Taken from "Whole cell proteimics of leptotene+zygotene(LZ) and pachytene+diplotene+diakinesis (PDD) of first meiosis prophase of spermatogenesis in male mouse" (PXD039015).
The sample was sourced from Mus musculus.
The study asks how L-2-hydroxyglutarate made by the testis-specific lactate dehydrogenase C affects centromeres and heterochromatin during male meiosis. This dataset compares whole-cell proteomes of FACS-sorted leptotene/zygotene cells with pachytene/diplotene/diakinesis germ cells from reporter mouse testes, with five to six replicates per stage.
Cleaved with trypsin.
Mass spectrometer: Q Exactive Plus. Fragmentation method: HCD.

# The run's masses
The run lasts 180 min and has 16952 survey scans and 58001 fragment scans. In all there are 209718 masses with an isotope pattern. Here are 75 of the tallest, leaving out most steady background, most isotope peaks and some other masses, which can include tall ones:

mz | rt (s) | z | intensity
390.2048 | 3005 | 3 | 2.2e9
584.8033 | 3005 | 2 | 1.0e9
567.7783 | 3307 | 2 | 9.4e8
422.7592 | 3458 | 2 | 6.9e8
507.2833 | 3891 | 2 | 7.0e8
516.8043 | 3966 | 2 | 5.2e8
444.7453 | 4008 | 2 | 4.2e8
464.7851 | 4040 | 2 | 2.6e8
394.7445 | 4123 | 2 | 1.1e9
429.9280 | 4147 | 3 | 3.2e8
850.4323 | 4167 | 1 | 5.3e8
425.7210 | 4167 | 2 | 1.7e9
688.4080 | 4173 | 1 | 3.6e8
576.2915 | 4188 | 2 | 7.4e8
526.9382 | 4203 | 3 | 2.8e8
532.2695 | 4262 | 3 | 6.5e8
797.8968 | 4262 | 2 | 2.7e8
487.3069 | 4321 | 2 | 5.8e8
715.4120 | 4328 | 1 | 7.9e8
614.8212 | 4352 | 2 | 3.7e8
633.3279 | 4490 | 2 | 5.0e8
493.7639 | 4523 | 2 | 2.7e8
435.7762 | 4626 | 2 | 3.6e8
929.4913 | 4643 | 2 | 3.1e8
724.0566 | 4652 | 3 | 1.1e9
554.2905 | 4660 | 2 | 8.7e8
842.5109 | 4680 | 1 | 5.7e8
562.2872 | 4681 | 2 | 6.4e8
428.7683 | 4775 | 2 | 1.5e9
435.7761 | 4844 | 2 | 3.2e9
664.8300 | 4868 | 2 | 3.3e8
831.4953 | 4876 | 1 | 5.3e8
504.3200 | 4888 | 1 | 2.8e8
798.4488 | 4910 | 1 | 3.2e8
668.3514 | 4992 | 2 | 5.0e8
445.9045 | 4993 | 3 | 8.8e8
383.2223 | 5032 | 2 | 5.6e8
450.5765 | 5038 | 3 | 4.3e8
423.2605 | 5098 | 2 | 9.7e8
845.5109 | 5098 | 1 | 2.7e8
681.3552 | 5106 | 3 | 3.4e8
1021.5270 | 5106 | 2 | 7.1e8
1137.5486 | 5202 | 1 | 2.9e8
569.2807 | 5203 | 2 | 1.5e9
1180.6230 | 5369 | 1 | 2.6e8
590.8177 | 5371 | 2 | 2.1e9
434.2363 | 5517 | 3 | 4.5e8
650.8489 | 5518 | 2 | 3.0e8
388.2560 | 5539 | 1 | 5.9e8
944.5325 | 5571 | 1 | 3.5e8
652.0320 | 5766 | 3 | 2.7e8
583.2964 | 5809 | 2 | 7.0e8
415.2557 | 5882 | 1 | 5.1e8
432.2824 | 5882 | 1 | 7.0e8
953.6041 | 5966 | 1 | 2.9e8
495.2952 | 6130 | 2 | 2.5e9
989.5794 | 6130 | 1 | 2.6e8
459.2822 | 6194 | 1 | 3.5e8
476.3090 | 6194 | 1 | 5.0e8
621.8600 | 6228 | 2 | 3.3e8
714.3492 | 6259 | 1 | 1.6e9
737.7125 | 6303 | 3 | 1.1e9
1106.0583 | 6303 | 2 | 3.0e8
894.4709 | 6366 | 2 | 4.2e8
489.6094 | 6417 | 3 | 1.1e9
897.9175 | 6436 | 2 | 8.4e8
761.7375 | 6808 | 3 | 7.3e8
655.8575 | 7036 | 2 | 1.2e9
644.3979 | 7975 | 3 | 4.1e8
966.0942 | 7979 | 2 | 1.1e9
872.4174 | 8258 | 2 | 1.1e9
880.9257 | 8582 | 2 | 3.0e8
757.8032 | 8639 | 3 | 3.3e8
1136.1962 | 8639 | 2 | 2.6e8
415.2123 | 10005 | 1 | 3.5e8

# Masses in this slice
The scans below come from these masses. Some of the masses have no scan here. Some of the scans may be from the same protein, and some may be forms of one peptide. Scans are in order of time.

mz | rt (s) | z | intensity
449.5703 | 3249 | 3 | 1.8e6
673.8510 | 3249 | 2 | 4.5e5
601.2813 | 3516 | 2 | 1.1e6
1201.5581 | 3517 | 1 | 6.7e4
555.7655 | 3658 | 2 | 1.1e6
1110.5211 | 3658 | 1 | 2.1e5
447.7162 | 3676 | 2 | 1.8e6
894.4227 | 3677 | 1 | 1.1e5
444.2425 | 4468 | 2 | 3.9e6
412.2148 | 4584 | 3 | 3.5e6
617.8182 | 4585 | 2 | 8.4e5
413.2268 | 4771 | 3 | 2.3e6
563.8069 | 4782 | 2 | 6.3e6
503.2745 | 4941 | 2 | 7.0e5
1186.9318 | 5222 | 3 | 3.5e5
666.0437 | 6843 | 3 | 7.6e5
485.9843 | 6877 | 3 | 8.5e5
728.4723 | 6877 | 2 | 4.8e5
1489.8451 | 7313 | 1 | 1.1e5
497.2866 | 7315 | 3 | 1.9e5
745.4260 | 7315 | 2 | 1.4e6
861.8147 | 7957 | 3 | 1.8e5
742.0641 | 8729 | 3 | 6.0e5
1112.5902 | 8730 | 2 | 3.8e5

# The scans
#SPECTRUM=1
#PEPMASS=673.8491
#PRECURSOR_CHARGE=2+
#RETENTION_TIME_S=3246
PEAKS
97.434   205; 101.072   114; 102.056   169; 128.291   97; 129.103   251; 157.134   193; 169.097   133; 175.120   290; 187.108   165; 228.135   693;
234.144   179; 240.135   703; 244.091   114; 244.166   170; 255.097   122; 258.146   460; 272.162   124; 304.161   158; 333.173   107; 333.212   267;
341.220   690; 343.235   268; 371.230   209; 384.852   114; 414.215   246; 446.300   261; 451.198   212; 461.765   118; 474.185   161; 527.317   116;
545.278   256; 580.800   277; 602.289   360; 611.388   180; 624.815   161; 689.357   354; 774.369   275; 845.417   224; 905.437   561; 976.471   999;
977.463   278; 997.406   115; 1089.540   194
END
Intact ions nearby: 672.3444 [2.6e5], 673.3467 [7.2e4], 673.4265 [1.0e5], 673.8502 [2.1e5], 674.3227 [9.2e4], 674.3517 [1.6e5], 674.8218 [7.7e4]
Labelled peaks: 102.06 Imm-E | 169.10 b2-H2O | 175.12 y1 | 187.11 b2 | 240.14 b3-H2O | 258.15 b3 | 272.16 int(SAI) | 304.16 y2 | 343.24 a4 | 371.23 b4 | 545.28 y10++ | 580.80 y11++ | 689.36 y6 | 905.44 y8 | 976.47 y9
Proposed peptide: VSAIASEGKAEER (confidence 0.99)

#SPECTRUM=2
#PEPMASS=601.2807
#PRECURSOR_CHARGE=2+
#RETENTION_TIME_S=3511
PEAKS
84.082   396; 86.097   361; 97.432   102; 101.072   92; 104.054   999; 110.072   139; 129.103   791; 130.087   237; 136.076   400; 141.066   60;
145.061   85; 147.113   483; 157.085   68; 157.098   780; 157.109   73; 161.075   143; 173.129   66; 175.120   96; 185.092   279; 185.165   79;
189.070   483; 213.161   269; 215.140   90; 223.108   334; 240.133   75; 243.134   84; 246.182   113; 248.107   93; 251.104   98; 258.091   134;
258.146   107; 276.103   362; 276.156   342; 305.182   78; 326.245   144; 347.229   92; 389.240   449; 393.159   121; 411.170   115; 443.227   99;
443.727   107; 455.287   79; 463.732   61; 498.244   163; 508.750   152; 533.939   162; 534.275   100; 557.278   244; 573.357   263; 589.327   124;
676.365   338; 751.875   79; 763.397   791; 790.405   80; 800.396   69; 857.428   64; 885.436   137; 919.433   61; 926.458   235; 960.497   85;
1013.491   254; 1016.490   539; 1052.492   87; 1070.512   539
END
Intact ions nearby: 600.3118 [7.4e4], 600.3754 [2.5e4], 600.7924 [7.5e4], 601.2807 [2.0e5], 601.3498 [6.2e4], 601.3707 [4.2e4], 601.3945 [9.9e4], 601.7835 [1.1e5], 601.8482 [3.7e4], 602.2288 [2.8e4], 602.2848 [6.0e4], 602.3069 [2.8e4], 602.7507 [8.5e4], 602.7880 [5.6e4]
Labelled peaks: 84.08 Imm-K-NH3 | 101.07 Imm-Q | 104.05 Imm-M | 129.10 y1-H2O | 130.09 y1-NH3 | 136.08 Imm-Y | 145.06 int(GS) | 147.11 y1 | 161.08 a2 | 189.07 b2 | 223.11 int(SY-CO) | 246.18 y2 | 248.11 a3 | 251.10 int(SY) | 258.09 b3-H2O | 276.10 b3 | 347.23 y3 | 443.23 int(NQTV) | 463.73 y8++ | 498.24 y9-H2O++ | 589.33 y5 | 676.37 y6 | 763.40 y7 | 926.46 y8 | 1013.49 y9 | 1070.51 y10
Proposed peptide: MGSYSSNQTVK (confidence 0.99)

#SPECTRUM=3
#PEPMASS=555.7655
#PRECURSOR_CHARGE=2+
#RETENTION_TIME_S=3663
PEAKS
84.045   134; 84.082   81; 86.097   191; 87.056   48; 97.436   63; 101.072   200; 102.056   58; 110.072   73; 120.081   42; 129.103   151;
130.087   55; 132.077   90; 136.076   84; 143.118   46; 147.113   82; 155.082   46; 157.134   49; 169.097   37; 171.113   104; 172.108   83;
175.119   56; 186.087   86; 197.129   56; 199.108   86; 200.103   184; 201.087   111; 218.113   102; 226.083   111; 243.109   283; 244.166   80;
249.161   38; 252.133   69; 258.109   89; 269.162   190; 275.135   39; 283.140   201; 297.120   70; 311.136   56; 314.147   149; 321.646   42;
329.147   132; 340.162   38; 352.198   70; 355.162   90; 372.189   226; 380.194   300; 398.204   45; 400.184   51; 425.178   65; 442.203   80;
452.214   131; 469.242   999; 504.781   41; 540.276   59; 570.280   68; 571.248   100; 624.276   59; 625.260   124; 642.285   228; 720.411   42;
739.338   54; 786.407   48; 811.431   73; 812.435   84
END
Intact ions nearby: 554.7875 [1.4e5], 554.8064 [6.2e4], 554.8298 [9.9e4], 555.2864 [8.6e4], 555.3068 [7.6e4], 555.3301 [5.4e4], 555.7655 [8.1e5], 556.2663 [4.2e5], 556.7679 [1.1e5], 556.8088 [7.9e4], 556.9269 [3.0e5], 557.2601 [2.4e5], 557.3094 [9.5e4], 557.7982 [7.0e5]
Labelled peaks: 84.05 Imm-E-H2O | 87.06 a1 | 101.07 Imm-Q | 102.06 Imm-E | 155.08 int(PG) | 169.10 int(AP) | 186.09 int(GQ) | 200.10 y2-H2O | 201.09 y2-NH3 | 218.11 y2 | 226.08 b2-NH3 | 243.11 b2 | 252.13 int(PPG) | 258.11 y3-NH3 | 275.14 y3 | 283.14 int(PGQ) | 297.12 b3-NH3 | 311.14 int(AQE-H2O) | 314.15 b3 | 329.15 int(AQE) | 355.16 y4-NH3 | 372.19 y4 | 380.19 int(PPGQ) | 400.18 int(AQEA) | 425.18 b4-NH3 | 442.20 b4 | 452.21 y5-NH3 | 469.24 y5 | 540.28 y6 | 571.25 b5 | 624.28 b6-H2O | 625.26 b6-NH3 | 642.29 b6 | 739.34 b7
Proposed peptide: NQAQEAPPGQA (confidence 0.99)

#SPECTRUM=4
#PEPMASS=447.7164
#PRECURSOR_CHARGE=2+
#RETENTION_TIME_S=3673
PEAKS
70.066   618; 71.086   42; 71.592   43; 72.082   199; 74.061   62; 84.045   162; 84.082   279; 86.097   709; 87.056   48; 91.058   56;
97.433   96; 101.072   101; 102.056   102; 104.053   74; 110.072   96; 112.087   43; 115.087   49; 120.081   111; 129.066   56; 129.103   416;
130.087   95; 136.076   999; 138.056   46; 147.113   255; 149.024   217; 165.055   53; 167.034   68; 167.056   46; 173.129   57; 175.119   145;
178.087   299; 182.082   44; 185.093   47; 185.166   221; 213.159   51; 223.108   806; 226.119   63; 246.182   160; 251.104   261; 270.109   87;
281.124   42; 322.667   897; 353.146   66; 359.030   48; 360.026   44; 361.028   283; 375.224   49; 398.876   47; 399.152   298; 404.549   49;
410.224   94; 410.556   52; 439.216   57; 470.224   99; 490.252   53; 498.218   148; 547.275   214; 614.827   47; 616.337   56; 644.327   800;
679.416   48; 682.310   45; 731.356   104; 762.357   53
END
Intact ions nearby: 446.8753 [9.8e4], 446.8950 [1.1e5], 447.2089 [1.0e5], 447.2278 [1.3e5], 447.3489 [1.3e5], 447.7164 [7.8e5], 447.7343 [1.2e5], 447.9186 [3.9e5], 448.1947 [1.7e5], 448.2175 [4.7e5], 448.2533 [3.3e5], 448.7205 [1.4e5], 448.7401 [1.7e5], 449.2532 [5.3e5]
Labelled peaks: 70.07 Imm-P | 72.08 Imm-V | 84.05 Imm-E-H2O | 84.08 Imm-K-NH3 | 102.06 Imm-E | 129.10 y1-H2O | 130.09 y1-NH3 | 136.08 Imm-Y | 147.11 y1 | 185.09 int(SP) | 223.11 a2 | 246.18 y2 | 251.10 b2 | 270.11 int(PGD) | 322.67 y6++ | 375.22 y3 | 399.15 int(PGDE) | 490.25 y4 | 498.22 int(PGDEV) | 547.28 y5 | 644.33 y6 | 731.36 y7
Proposed peptide: YSPGDEVK (confidence 0.99)

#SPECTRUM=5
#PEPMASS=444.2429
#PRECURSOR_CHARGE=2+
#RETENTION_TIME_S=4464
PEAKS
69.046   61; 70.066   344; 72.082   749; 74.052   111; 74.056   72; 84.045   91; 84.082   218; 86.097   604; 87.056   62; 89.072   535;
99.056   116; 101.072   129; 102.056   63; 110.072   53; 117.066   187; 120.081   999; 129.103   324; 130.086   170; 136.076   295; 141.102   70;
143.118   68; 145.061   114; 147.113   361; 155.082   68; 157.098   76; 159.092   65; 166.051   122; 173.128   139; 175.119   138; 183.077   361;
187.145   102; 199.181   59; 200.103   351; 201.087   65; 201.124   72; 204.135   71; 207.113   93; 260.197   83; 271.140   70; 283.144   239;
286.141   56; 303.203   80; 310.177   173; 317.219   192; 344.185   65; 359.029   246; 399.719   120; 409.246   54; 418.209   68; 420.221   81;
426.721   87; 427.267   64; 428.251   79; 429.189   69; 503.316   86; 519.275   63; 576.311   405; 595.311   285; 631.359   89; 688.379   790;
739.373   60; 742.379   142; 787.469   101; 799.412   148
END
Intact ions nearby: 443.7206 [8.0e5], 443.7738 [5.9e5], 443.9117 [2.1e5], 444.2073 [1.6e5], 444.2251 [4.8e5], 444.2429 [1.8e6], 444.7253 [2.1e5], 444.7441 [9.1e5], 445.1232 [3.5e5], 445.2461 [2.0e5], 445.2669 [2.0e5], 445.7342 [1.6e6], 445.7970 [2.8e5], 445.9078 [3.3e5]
Labelled peaks: 84.05 Imm-Q-NH3 | 84.08 Imm-K-NH3 | 86.10 Imm-L/I | 101.07 Imm-Q | 129.10 y1-H2O | 130.09 y1-NH3 | 147.11 y1 | 159.09 Imm-W | 183.08 b2-NH3 | 200.10 b2 | 260.20 y2 | 317.22 y3 | 427.27 y4-H2O | 428.25 y4-NH3 | 429.19 int(GWQG) | 631.36 y5 | 688.38 y6 | 799.41 y7-NH3
Proposed peptide: AQGWQGLK (confidence 0.99)

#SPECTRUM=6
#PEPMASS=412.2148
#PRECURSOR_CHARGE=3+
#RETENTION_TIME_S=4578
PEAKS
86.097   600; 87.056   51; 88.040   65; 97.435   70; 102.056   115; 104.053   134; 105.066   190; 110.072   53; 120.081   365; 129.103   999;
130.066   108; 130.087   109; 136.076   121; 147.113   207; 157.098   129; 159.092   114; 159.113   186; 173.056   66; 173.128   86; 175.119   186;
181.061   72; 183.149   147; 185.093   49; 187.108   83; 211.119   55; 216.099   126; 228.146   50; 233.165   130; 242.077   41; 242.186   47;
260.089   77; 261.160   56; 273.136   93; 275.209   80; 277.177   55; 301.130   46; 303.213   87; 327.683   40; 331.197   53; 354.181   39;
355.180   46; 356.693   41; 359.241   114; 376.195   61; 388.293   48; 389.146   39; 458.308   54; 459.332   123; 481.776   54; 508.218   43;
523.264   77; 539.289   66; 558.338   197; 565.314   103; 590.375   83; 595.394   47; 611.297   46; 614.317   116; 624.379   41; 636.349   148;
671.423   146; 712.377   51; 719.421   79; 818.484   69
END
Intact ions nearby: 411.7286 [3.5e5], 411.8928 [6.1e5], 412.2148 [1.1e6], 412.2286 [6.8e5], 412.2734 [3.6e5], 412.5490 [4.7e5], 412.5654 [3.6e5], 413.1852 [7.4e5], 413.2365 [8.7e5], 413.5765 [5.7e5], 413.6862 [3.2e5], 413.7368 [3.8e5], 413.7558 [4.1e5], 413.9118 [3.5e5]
Labelled peaks: 86.10 Imm-L/I | 87.06 Imm-N | 102.06 Imm-E | 104.05 Imm-M | 129.10 y1-H2O | 130.09 y1-NH3 | 147.11 y1 | 159.09 Imm-W | 216.10 b2 | 275.21 y2 | 388.29 y3 | 459.33 y4 | 590.38 y5 | 719.42 y6
Proposed peptide: SQNWEMAIKK (confidence 0.99)

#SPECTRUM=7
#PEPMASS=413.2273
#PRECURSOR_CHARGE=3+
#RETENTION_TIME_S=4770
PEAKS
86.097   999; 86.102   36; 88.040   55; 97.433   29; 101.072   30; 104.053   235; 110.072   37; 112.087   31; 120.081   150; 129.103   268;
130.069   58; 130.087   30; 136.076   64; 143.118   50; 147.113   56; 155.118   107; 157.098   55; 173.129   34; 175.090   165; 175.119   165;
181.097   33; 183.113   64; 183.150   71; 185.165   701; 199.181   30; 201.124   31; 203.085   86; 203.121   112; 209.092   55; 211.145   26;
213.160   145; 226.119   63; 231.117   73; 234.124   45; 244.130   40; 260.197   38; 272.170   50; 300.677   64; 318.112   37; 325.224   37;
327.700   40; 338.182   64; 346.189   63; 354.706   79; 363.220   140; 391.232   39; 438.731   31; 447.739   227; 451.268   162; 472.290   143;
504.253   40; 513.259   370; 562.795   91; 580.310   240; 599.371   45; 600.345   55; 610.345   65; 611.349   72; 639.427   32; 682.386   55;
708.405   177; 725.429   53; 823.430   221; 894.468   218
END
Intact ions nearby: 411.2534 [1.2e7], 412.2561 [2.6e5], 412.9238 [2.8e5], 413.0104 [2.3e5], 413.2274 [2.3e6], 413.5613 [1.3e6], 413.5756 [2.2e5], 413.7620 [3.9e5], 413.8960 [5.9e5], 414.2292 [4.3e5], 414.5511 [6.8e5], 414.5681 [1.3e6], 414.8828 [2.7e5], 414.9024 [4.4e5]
Labelled peaks: 86.10 Imm-L/I | 88.04 Imm-D | 104.05 Imm-M | 112.09 Imm-R-NH3 | 136.08 Imm-Y | 175.09 int(MA-CO) | 175.12 y1 | 185.17 a2 | 203.09 int(MA) | 203.12 int(VM-CO) | 213.16 b2 | 231.12 int(VM) | 244.13 int(DK) | 318.11 int(MAD) | 338.18 y2 | 346.19 y5-NH3++ | 354.71 y5++ | 438.73 y7-H2O++ | 447.74 y7++ | 451.27 y3 | 504.25 y8-H2O++ | 513.26 y8++ | 562.80 y9++ | 580.31 y4 | 708.41 y5 | 823.43 y6 | 894.47 y7
Proposed peptide: LVMADKELYR (confidence 0.99)

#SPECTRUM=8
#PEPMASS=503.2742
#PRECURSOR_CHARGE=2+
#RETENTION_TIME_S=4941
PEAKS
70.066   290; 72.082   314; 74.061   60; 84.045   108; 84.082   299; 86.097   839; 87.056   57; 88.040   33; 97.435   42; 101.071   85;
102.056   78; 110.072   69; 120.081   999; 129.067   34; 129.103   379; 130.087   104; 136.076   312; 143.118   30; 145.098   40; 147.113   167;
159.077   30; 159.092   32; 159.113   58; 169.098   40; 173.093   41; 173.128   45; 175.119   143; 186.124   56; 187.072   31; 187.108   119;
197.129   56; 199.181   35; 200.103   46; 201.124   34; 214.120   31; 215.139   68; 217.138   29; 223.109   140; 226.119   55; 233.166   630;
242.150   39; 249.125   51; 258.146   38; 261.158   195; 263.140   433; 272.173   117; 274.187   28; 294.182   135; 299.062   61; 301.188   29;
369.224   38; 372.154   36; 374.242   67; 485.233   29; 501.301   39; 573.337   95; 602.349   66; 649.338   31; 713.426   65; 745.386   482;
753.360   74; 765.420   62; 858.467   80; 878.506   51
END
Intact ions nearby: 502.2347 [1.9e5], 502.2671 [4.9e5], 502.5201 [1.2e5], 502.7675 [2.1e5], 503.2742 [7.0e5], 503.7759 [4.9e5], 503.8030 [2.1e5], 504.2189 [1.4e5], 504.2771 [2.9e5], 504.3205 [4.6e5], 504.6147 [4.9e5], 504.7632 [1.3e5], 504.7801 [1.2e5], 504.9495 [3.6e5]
Labelled peaks: 84.05 Imm-Q-NH3 | 84.08 Imm-K-NH3 | 86.10 Imm-L/I | 87.06 Imm-N | 88.04 Imm-D | 101.07 Imm-Q | 120.08 Imm-F | 129.10 y1-H2O | 130.09 y1-NH3 | 147.11 y1 | 159.08 int(DA-CO) | 187.07 int(DA) | 200.10 int(AQ) | 233.17 a2 | 242.15 int(QL) | 261.16 b2 | 372.15 int(GDAQ) | 374.24 y3 | 573.34 y5 | 745.39 b7 | 858.47 y8
Proposed peptide: FLGDAQLNK (confidence 0.99)

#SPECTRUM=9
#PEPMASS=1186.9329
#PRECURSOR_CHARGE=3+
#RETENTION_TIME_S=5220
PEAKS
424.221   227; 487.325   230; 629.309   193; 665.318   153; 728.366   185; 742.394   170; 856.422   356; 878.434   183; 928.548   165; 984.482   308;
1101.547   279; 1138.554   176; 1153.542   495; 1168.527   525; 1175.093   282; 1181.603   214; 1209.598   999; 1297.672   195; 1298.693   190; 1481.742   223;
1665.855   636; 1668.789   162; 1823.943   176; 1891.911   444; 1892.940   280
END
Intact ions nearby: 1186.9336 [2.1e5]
Labelled peaks: 424.22 int(PPTQ) | 487.33 y4 | 629.31 b5 | 728.37 b6 | 856.42 b7 | 984.48 b8 | 1101.55 y10 | 1138.55 b10 | 1181.60 a11 | 1209.60 b11 | 1297.67 y12 | 1481.74 y14 | 1665.86 y16 | 1823.94 y18 | 1891.91 b18
Proposed peptide: RQESQVQQGPAPPTQTSAPSPSPVGAQNEDLQVK selected as M+2 (confidence 0.90)

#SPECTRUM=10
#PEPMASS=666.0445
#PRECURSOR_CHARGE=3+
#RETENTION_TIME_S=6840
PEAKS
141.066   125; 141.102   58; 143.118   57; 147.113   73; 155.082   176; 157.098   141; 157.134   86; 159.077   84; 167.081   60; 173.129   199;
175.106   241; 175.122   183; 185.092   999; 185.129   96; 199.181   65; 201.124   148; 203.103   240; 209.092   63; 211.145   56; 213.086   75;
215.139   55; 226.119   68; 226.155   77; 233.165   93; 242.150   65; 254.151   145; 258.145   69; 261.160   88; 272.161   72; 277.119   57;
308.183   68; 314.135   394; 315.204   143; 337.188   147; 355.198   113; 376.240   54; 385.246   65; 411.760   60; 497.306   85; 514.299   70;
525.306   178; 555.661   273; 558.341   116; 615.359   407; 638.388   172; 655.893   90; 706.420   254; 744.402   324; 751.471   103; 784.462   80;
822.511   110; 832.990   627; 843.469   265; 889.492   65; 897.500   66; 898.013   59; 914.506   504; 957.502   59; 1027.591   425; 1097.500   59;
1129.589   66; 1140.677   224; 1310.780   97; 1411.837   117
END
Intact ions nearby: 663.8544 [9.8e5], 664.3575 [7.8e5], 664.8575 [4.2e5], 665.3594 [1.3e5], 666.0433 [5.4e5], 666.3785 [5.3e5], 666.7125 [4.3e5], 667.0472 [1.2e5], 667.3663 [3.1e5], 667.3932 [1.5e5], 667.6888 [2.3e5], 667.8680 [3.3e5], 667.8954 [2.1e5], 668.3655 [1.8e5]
Labelled peaks: 141.07 int(TG-H2O) | 155.08 int(PG) | 157.10 int(GV) | 157.13 int(LA-CO) | 159.08 int(TG) | 173.13 int(VT-CO) | 175.11 a2 | 175.12 y1 | 185.09 b2-H2O | 185.13 int(LA) | 201.12 int(VT) | 203.10 b2 | 226.12 int(GPA) | 254.15 int(PGV) | 258.15 int(GVT) | 272.16 int(TGL) | 308.18 y6++ | 314.14 b3-H2O | 355.20 int(PGVT) | 385.25 int(TGLI) | 514.30 y10++ | 525.31 int(PGVTGL) | 555.66 y17+++ | 558.34 y5 | 615.36 y6 | 655.89 y13++ | 706.42 y14++ | 744.40 y7 | 784.46 y16++ | 832.99 y17++ | 843.47 y8 | 914.51 y9 | 1027.59 y10 | 1140.68 y11 | 1310.78 y13 | 1411.84 y14
Proposed peptide: TTEPGVTGLILAVEGPASKR (confidence 0.99)

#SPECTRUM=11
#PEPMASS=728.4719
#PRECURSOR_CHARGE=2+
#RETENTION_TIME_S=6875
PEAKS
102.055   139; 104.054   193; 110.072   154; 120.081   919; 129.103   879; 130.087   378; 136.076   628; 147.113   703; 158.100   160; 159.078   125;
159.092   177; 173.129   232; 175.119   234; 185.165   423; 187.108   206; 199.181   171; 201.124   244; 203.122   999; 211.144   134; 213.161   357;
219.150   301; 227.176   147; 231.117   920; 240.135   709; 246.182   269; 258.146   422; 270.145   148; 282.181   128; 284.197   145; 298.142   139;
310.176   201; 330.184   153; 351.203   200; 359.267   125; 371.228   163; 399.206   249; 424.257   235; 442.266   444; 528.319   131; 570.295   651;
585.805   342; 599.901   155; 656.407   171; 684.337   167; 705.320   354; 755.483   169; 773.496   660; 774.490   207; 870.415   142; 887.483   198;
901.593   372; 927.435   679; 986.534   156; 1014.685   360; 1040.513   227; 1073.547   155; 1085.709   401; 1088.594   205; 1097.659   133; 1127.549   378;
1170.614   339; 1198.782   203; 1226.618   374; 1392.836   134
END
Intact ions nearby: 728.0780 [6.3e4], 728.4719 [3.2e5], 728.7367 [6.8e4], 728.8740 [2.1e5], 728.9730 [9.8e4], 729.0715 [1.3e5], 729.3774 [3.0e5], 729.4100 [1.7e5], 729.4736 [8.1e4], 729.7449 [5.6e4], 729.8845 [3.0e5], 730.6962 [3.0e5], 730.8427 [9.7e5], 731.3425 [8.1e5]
Labelled peaks: 120.08 Imm-F | 129.10 y1-H2O | 130.09 y1-NH3 | 147.11 y1 | 159.08 b2 | 240.14 b3-H2O | 246.18 y2 | 258.15 b3 | 284.20 int(VLA) | 359.27 y3 | 371.23 b4 | 424.26 b5-H2O | 442.27 b5 | 528.32 int(PFGIL) | 599.90 y11++ | 773.50 y7 | 901.59 y8 | 1014.69 y9 | 1085.71 y10 | 1097.66 b11 | 1198.78 y11
Proposed peptide: GTVLAIKPFGILVK (confidence 0.99)

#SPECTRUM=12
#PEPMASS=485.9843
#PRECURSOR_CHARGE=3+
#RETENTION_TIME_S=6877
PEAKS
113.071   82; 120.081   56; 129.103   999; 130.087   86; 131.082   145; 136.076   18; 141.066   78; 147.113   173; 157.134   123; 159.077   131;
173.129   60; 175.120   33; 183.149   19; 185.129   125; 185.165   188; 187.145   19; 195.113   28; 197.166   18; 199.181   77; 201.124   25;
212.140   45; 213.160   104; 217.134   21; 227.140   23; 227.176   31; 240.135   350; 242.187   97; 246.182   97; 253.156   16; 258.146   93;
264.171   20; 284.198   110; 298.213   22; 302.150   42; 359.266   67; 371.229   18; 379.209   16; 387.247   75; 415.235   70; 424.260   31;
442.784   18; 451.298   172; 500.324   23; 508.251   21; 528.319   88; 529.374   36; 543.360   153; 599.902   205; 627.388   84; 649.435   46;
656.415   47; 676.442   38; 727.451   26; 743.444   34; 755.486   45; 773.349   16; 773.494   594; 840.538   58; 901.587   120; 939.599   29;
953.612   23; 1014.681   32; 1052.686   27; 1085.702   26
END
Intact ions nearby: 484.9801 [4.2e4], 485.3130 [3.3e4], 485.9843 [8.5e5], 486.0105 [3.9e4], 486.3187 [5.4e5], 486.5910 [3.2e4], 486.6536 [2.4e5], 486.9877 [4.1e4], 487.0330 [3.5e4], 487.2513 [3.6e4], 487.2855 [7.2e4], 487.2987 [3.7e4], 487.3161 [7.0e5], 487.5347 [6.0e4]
The same neutral mass as scan 11, at another charge and at about the same time. Recurring here: that scan's y1, y2, y3, y7, y8, y9, y10 and y11++.
Labelled peaks: 120.08 Imm-F | 129.10 y1-H2O | 130.09 y1-NH3 | 131.08 a2 | 141.07 b2-H2O | 147.11 y1 | 157.13 int(LA-CO) | 159.08 b2 | 173.13 int(TV-CO) | 185.13 int(LA) | 185.17 int(VL-CO) | 199.18 int(IL-CO) | 201.12 int(TV) | 213.16 int(VL) | 227.18 int(IL) | 240.14 b3-H2O | 242.19 int(IK) | 246.18 y2 | 258.15 b3 | 284.20 int(VLA) | 298.21 int(LAI) | 302.15 int(PFG) | 359.27 y3 | 371.23 b4 | 387.25 y7++ | 415.24 int(PFGI) | 424.26 b5-H2O | 442.78 y8-NH3++ | 451.30 y8++ | 528.32 int(PFGIL) | 529.37 y5 | 543.36 y10++ | 599.90 y11++ | 627.39 int(PFGILV) | 649.44 y12++ | 676.44 y6 | 773.49 y7 | 901.59 y8 | 1014.68 y9 | 1085.70 y10
Proposed peptide: GTVLAIKPFGILVK (confidence 0.99)

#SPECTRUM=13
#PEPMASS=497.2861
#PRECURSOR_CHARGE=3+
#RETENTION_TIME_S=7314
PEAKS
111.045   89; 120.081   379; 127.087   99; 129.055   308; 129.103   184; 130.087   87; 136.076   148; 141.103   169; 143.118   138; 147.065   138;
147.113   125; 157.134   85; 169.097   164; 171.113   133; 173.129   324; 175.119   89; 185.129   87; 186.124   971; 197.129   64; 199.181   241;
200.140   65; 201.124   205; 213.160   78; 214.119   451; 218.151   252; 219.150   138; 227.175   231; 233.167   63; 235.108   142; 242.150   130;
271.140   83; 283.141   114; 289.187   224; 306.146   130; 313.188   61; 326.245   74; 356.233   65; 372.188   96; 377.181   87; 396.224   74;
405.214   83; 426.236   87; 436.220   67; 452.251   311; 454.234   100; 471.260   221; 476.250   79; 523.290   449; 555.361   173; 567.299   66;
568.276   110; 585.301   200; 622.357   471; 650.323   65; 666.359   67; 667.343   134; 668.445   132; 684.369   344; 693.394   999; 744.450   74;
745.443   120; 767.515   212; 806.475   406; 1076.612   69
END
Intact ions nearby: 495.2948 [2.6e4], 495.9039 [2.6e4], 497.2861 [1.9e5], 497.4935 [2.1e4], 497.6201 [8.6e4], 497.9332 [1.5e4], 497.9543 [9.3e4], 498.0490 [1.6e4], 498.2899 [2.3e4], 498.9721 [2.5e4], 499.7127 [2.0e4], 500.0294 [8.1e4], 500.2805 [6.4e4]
Labelled peaks: 129.10 y1-H2O | 130.09 y1-NH3 | 136.08 Imm-Y | 143.12 int(LG-CO) | 147.11 y1 | 157.13 int(LA-CO) | 171.11 int(LG) | 185.13 int(LA) | 186.12 a2 | 200.14 y2-H2O | 201.12 y2-NH3 | 213.16 int(VL) | 214.12 b2 | 218.15 y2 | 235.11 int(AY) | 242.15 int(AVA) | 271.14 int(GNV) | 283.14 b3-H2O | 289.19 y3 | 306.15 int(AYA) | 372.19 int(SLGN) | 377.18 int(AYAA) | 396.22 b4-H2O | 405.21 int(AVAY) | 452.25 y4 | 454.23 b5-NH3 | 471.26 b5 | 523.29 y5 | 568.28 b6-NH3 | 585.30 b6 | 622.36 y6 | 666.36 b7-H2O | 667.34 b7-NH3 | 684.37 b7 | 693.39 y7 | 806.48 y8 | 1076.61 y11
Proposed peptide: NVSLGNVLAVAYAAK (confidence 0.99)

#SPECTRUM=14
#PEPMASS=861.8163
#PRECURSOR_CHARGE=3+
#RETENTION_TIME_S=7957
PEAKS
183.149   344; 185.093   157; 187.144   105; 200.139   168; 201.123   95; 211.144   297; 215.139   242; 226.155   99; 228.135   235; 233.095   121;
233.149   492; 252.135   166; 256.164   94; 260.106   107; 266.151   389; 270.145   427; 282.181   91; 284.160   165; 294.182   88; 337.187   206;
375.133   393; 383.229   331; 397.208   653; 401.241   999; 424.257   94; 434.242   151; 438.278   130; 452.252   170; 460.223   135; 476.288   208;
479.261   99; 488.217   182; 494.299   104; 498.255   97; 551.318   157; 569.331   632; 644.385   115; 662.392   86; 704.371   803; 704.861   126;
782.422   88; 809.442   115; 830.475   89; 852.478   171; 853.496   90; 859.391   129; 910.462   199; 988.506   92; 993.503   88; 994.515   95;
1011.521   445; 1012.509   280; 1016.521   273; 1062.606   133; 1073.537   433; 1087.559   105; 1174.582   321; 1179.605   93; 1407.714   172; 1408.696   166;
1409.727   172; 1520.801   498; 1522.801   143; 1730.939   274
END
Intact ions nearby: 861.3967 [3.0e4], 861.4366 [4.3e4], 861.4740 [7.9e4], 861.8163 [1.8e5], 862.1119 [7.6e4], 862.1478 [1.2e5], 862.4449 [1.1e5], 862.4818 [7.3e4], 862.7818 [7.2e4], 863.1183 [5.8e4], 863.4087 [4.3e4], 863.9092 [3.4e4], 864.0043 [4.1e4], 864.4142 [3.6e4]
Labelled peaks: 183.15 int(LP-CO) | 185.09 int(PS) | 211.14 int(LP) | 215.14 y2-H2O | 226.16 b2 | 233.15 y2 | 252.14 int(TPA-H2O) | 266.15 int(PAP) | 270.15 int(TPA) | 282.18 int(PAL) | 284.16 int(PSV) | 337.19 int(PAPA) | 383.23 y4-H2O | 397.21 int(PALD) | 401.24 y4 | 452.25 int(PSVPA) | 494.30 int(PLPSV) | 551.32 y6-H2O | 569.33 y6 | 704.37 b14++ | 809.44 b16++ | 852.48 y9 | 910.46 b9 | 993.50 b10-H2O | 994.52 b10-H2O M+1 | 1011.52 b10 | 1062.61 y11 | 1179.61 b12 | 1407.71 b14 | 1520.80 b15 | 1730.94 b17
Proposed peptide: KPSPTQAAETPALDLPLPSVPAPATL selected as M+1 (confidence 0.90)

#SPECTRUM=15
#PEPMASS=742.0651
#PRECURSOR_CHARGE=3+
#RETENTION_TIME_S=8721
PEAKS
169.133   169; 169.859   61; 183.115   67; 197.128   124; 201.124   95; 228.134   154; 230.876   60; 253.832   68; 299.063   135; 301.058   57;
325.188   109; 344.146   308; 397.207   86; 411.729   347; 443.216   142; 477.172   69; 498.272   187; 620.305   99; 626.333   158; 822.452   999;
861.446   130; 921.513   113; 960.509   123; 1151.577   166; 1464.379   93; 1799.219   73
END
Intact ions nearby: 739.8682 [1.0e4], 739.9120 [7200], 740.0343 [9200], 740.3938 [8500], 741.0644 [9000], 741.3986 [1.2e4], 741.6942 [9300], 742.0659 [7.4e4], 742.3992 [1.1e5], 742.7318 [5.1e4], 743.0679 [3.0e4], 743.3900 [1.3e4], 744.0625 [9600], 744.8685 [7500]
Labelled peaks: 169.13 int(VP-CO) | 183.12 b2-H2O | 197.13 int(VP) | 201.12 b2 | 228.13 int(VQ) | 325.19 int(PVQ) | 344.15 int(LDD) | 411.73 y7++ | 443.22 int(VLDD) | 498.27 y4 | 620.31 b5 | 626.33 y5 | 822.45 y7 | 861.45 b8 | 921.51 y8 | 960.51 b9 | 1151.58 y10
Proposed peptide: ISYQQLGAVLDDVPVQGFFK (confidence 0.90)

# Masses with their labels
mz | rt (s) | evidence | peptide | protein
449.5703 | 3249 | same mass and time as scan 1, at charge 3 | VSAIASEGKAEER | Nelfb
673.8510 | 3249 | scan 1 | VSAIASEGKAEER | Nelfb
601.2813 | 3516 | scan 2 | MGSYSSNQTVK | Pdcd11
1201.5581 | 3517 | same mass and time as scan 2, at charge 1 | MGSYSSNQTVK | Pdcd11
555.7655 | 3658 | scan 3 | NQAQEAPPGQA | Dpp3
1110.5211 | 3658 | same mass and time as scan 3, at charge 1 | NQAQEAPPGQA | Dpp3
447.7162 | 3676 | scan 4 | YSPGDEVK | Pdcd11
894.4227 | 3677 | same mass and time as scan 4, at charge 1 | YSPGDEVK | Pdcd11
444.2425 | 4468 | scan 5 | AQGWQGLK | Ppid
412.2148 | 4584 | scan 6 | SQNWEMAIKK | Ppid
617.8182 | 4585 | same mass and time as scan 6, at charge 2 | SQNWEMAIKK | Ppid
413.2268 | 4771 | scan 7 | LVMADKELYR | Nelfb
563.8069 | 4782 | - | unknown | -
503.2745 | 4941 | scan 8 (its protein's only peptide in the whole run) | FLGDAQLNK | Mios (rests on one peptide)
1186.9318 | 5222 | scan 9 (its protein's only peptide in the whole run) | RQESQVQQGPAPPTQTSAPSPSPVGAQNEDLQVK selected as M+2 | Gle1 (rests on one peptide)
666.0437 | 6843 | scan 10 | TTEPGVTGLILAVEGPASKR | Pdcd11
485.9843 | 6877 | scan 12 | GTVLAIKPFGILVK | Pdcd11
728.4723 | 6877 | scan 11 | GTVLAIKPFGILVK | Pdcd11
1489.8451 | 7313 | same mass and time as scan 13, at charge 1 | NVSLGNVLAVAYAAK | Dpp3
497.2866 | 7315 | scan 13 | NVSLGNVLAVAYAAK | Dpp3
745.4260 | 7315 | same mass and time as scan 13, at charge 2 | NVSLGNVLAVAYAAK | Dpp3
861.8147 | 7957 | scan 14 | KPSPTQAAETPALDLPLPSVPAPATL selected as M+1 | Nelfb
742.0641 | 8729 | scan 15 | ISYQQLGAVLDDVPVQGFFK | Pdcd11
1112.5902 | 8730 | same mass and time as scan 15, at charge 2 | ISYQQLGAVLDDVPVQGFFK | Pdcd11

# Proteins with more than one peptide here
- Scans 1, 7 and 14: 3 peptides of Negative elongation factor B (Nelfb, Q8C4Y3). These scans cover residues 77-89, 130-139 and 555-580 of its 580 residues.
- Scans 2, 4, 10, 11, 12 and 15: 5 peptides of Protein RRP5 homolog (Pdcd11, Q6NS46). These scans cover residues 318-328, 359-378, 458-471, 497-504 and 982-1001 of its 1862 residues.
- Scans 3 and 13: 2 peptides of Dipeptidyl peptidase 3 (Dpp3, Q99KK7). These scans cover residues 406-420 and 728-738 of its 738 residues.
- Scans 5 and 6: 2 peptides of Peptidyl-prolyl cis-trans isomerase D (Ppid, Q9CR16). These scans cover residues 236-245 and 314-321 of its 370 residues.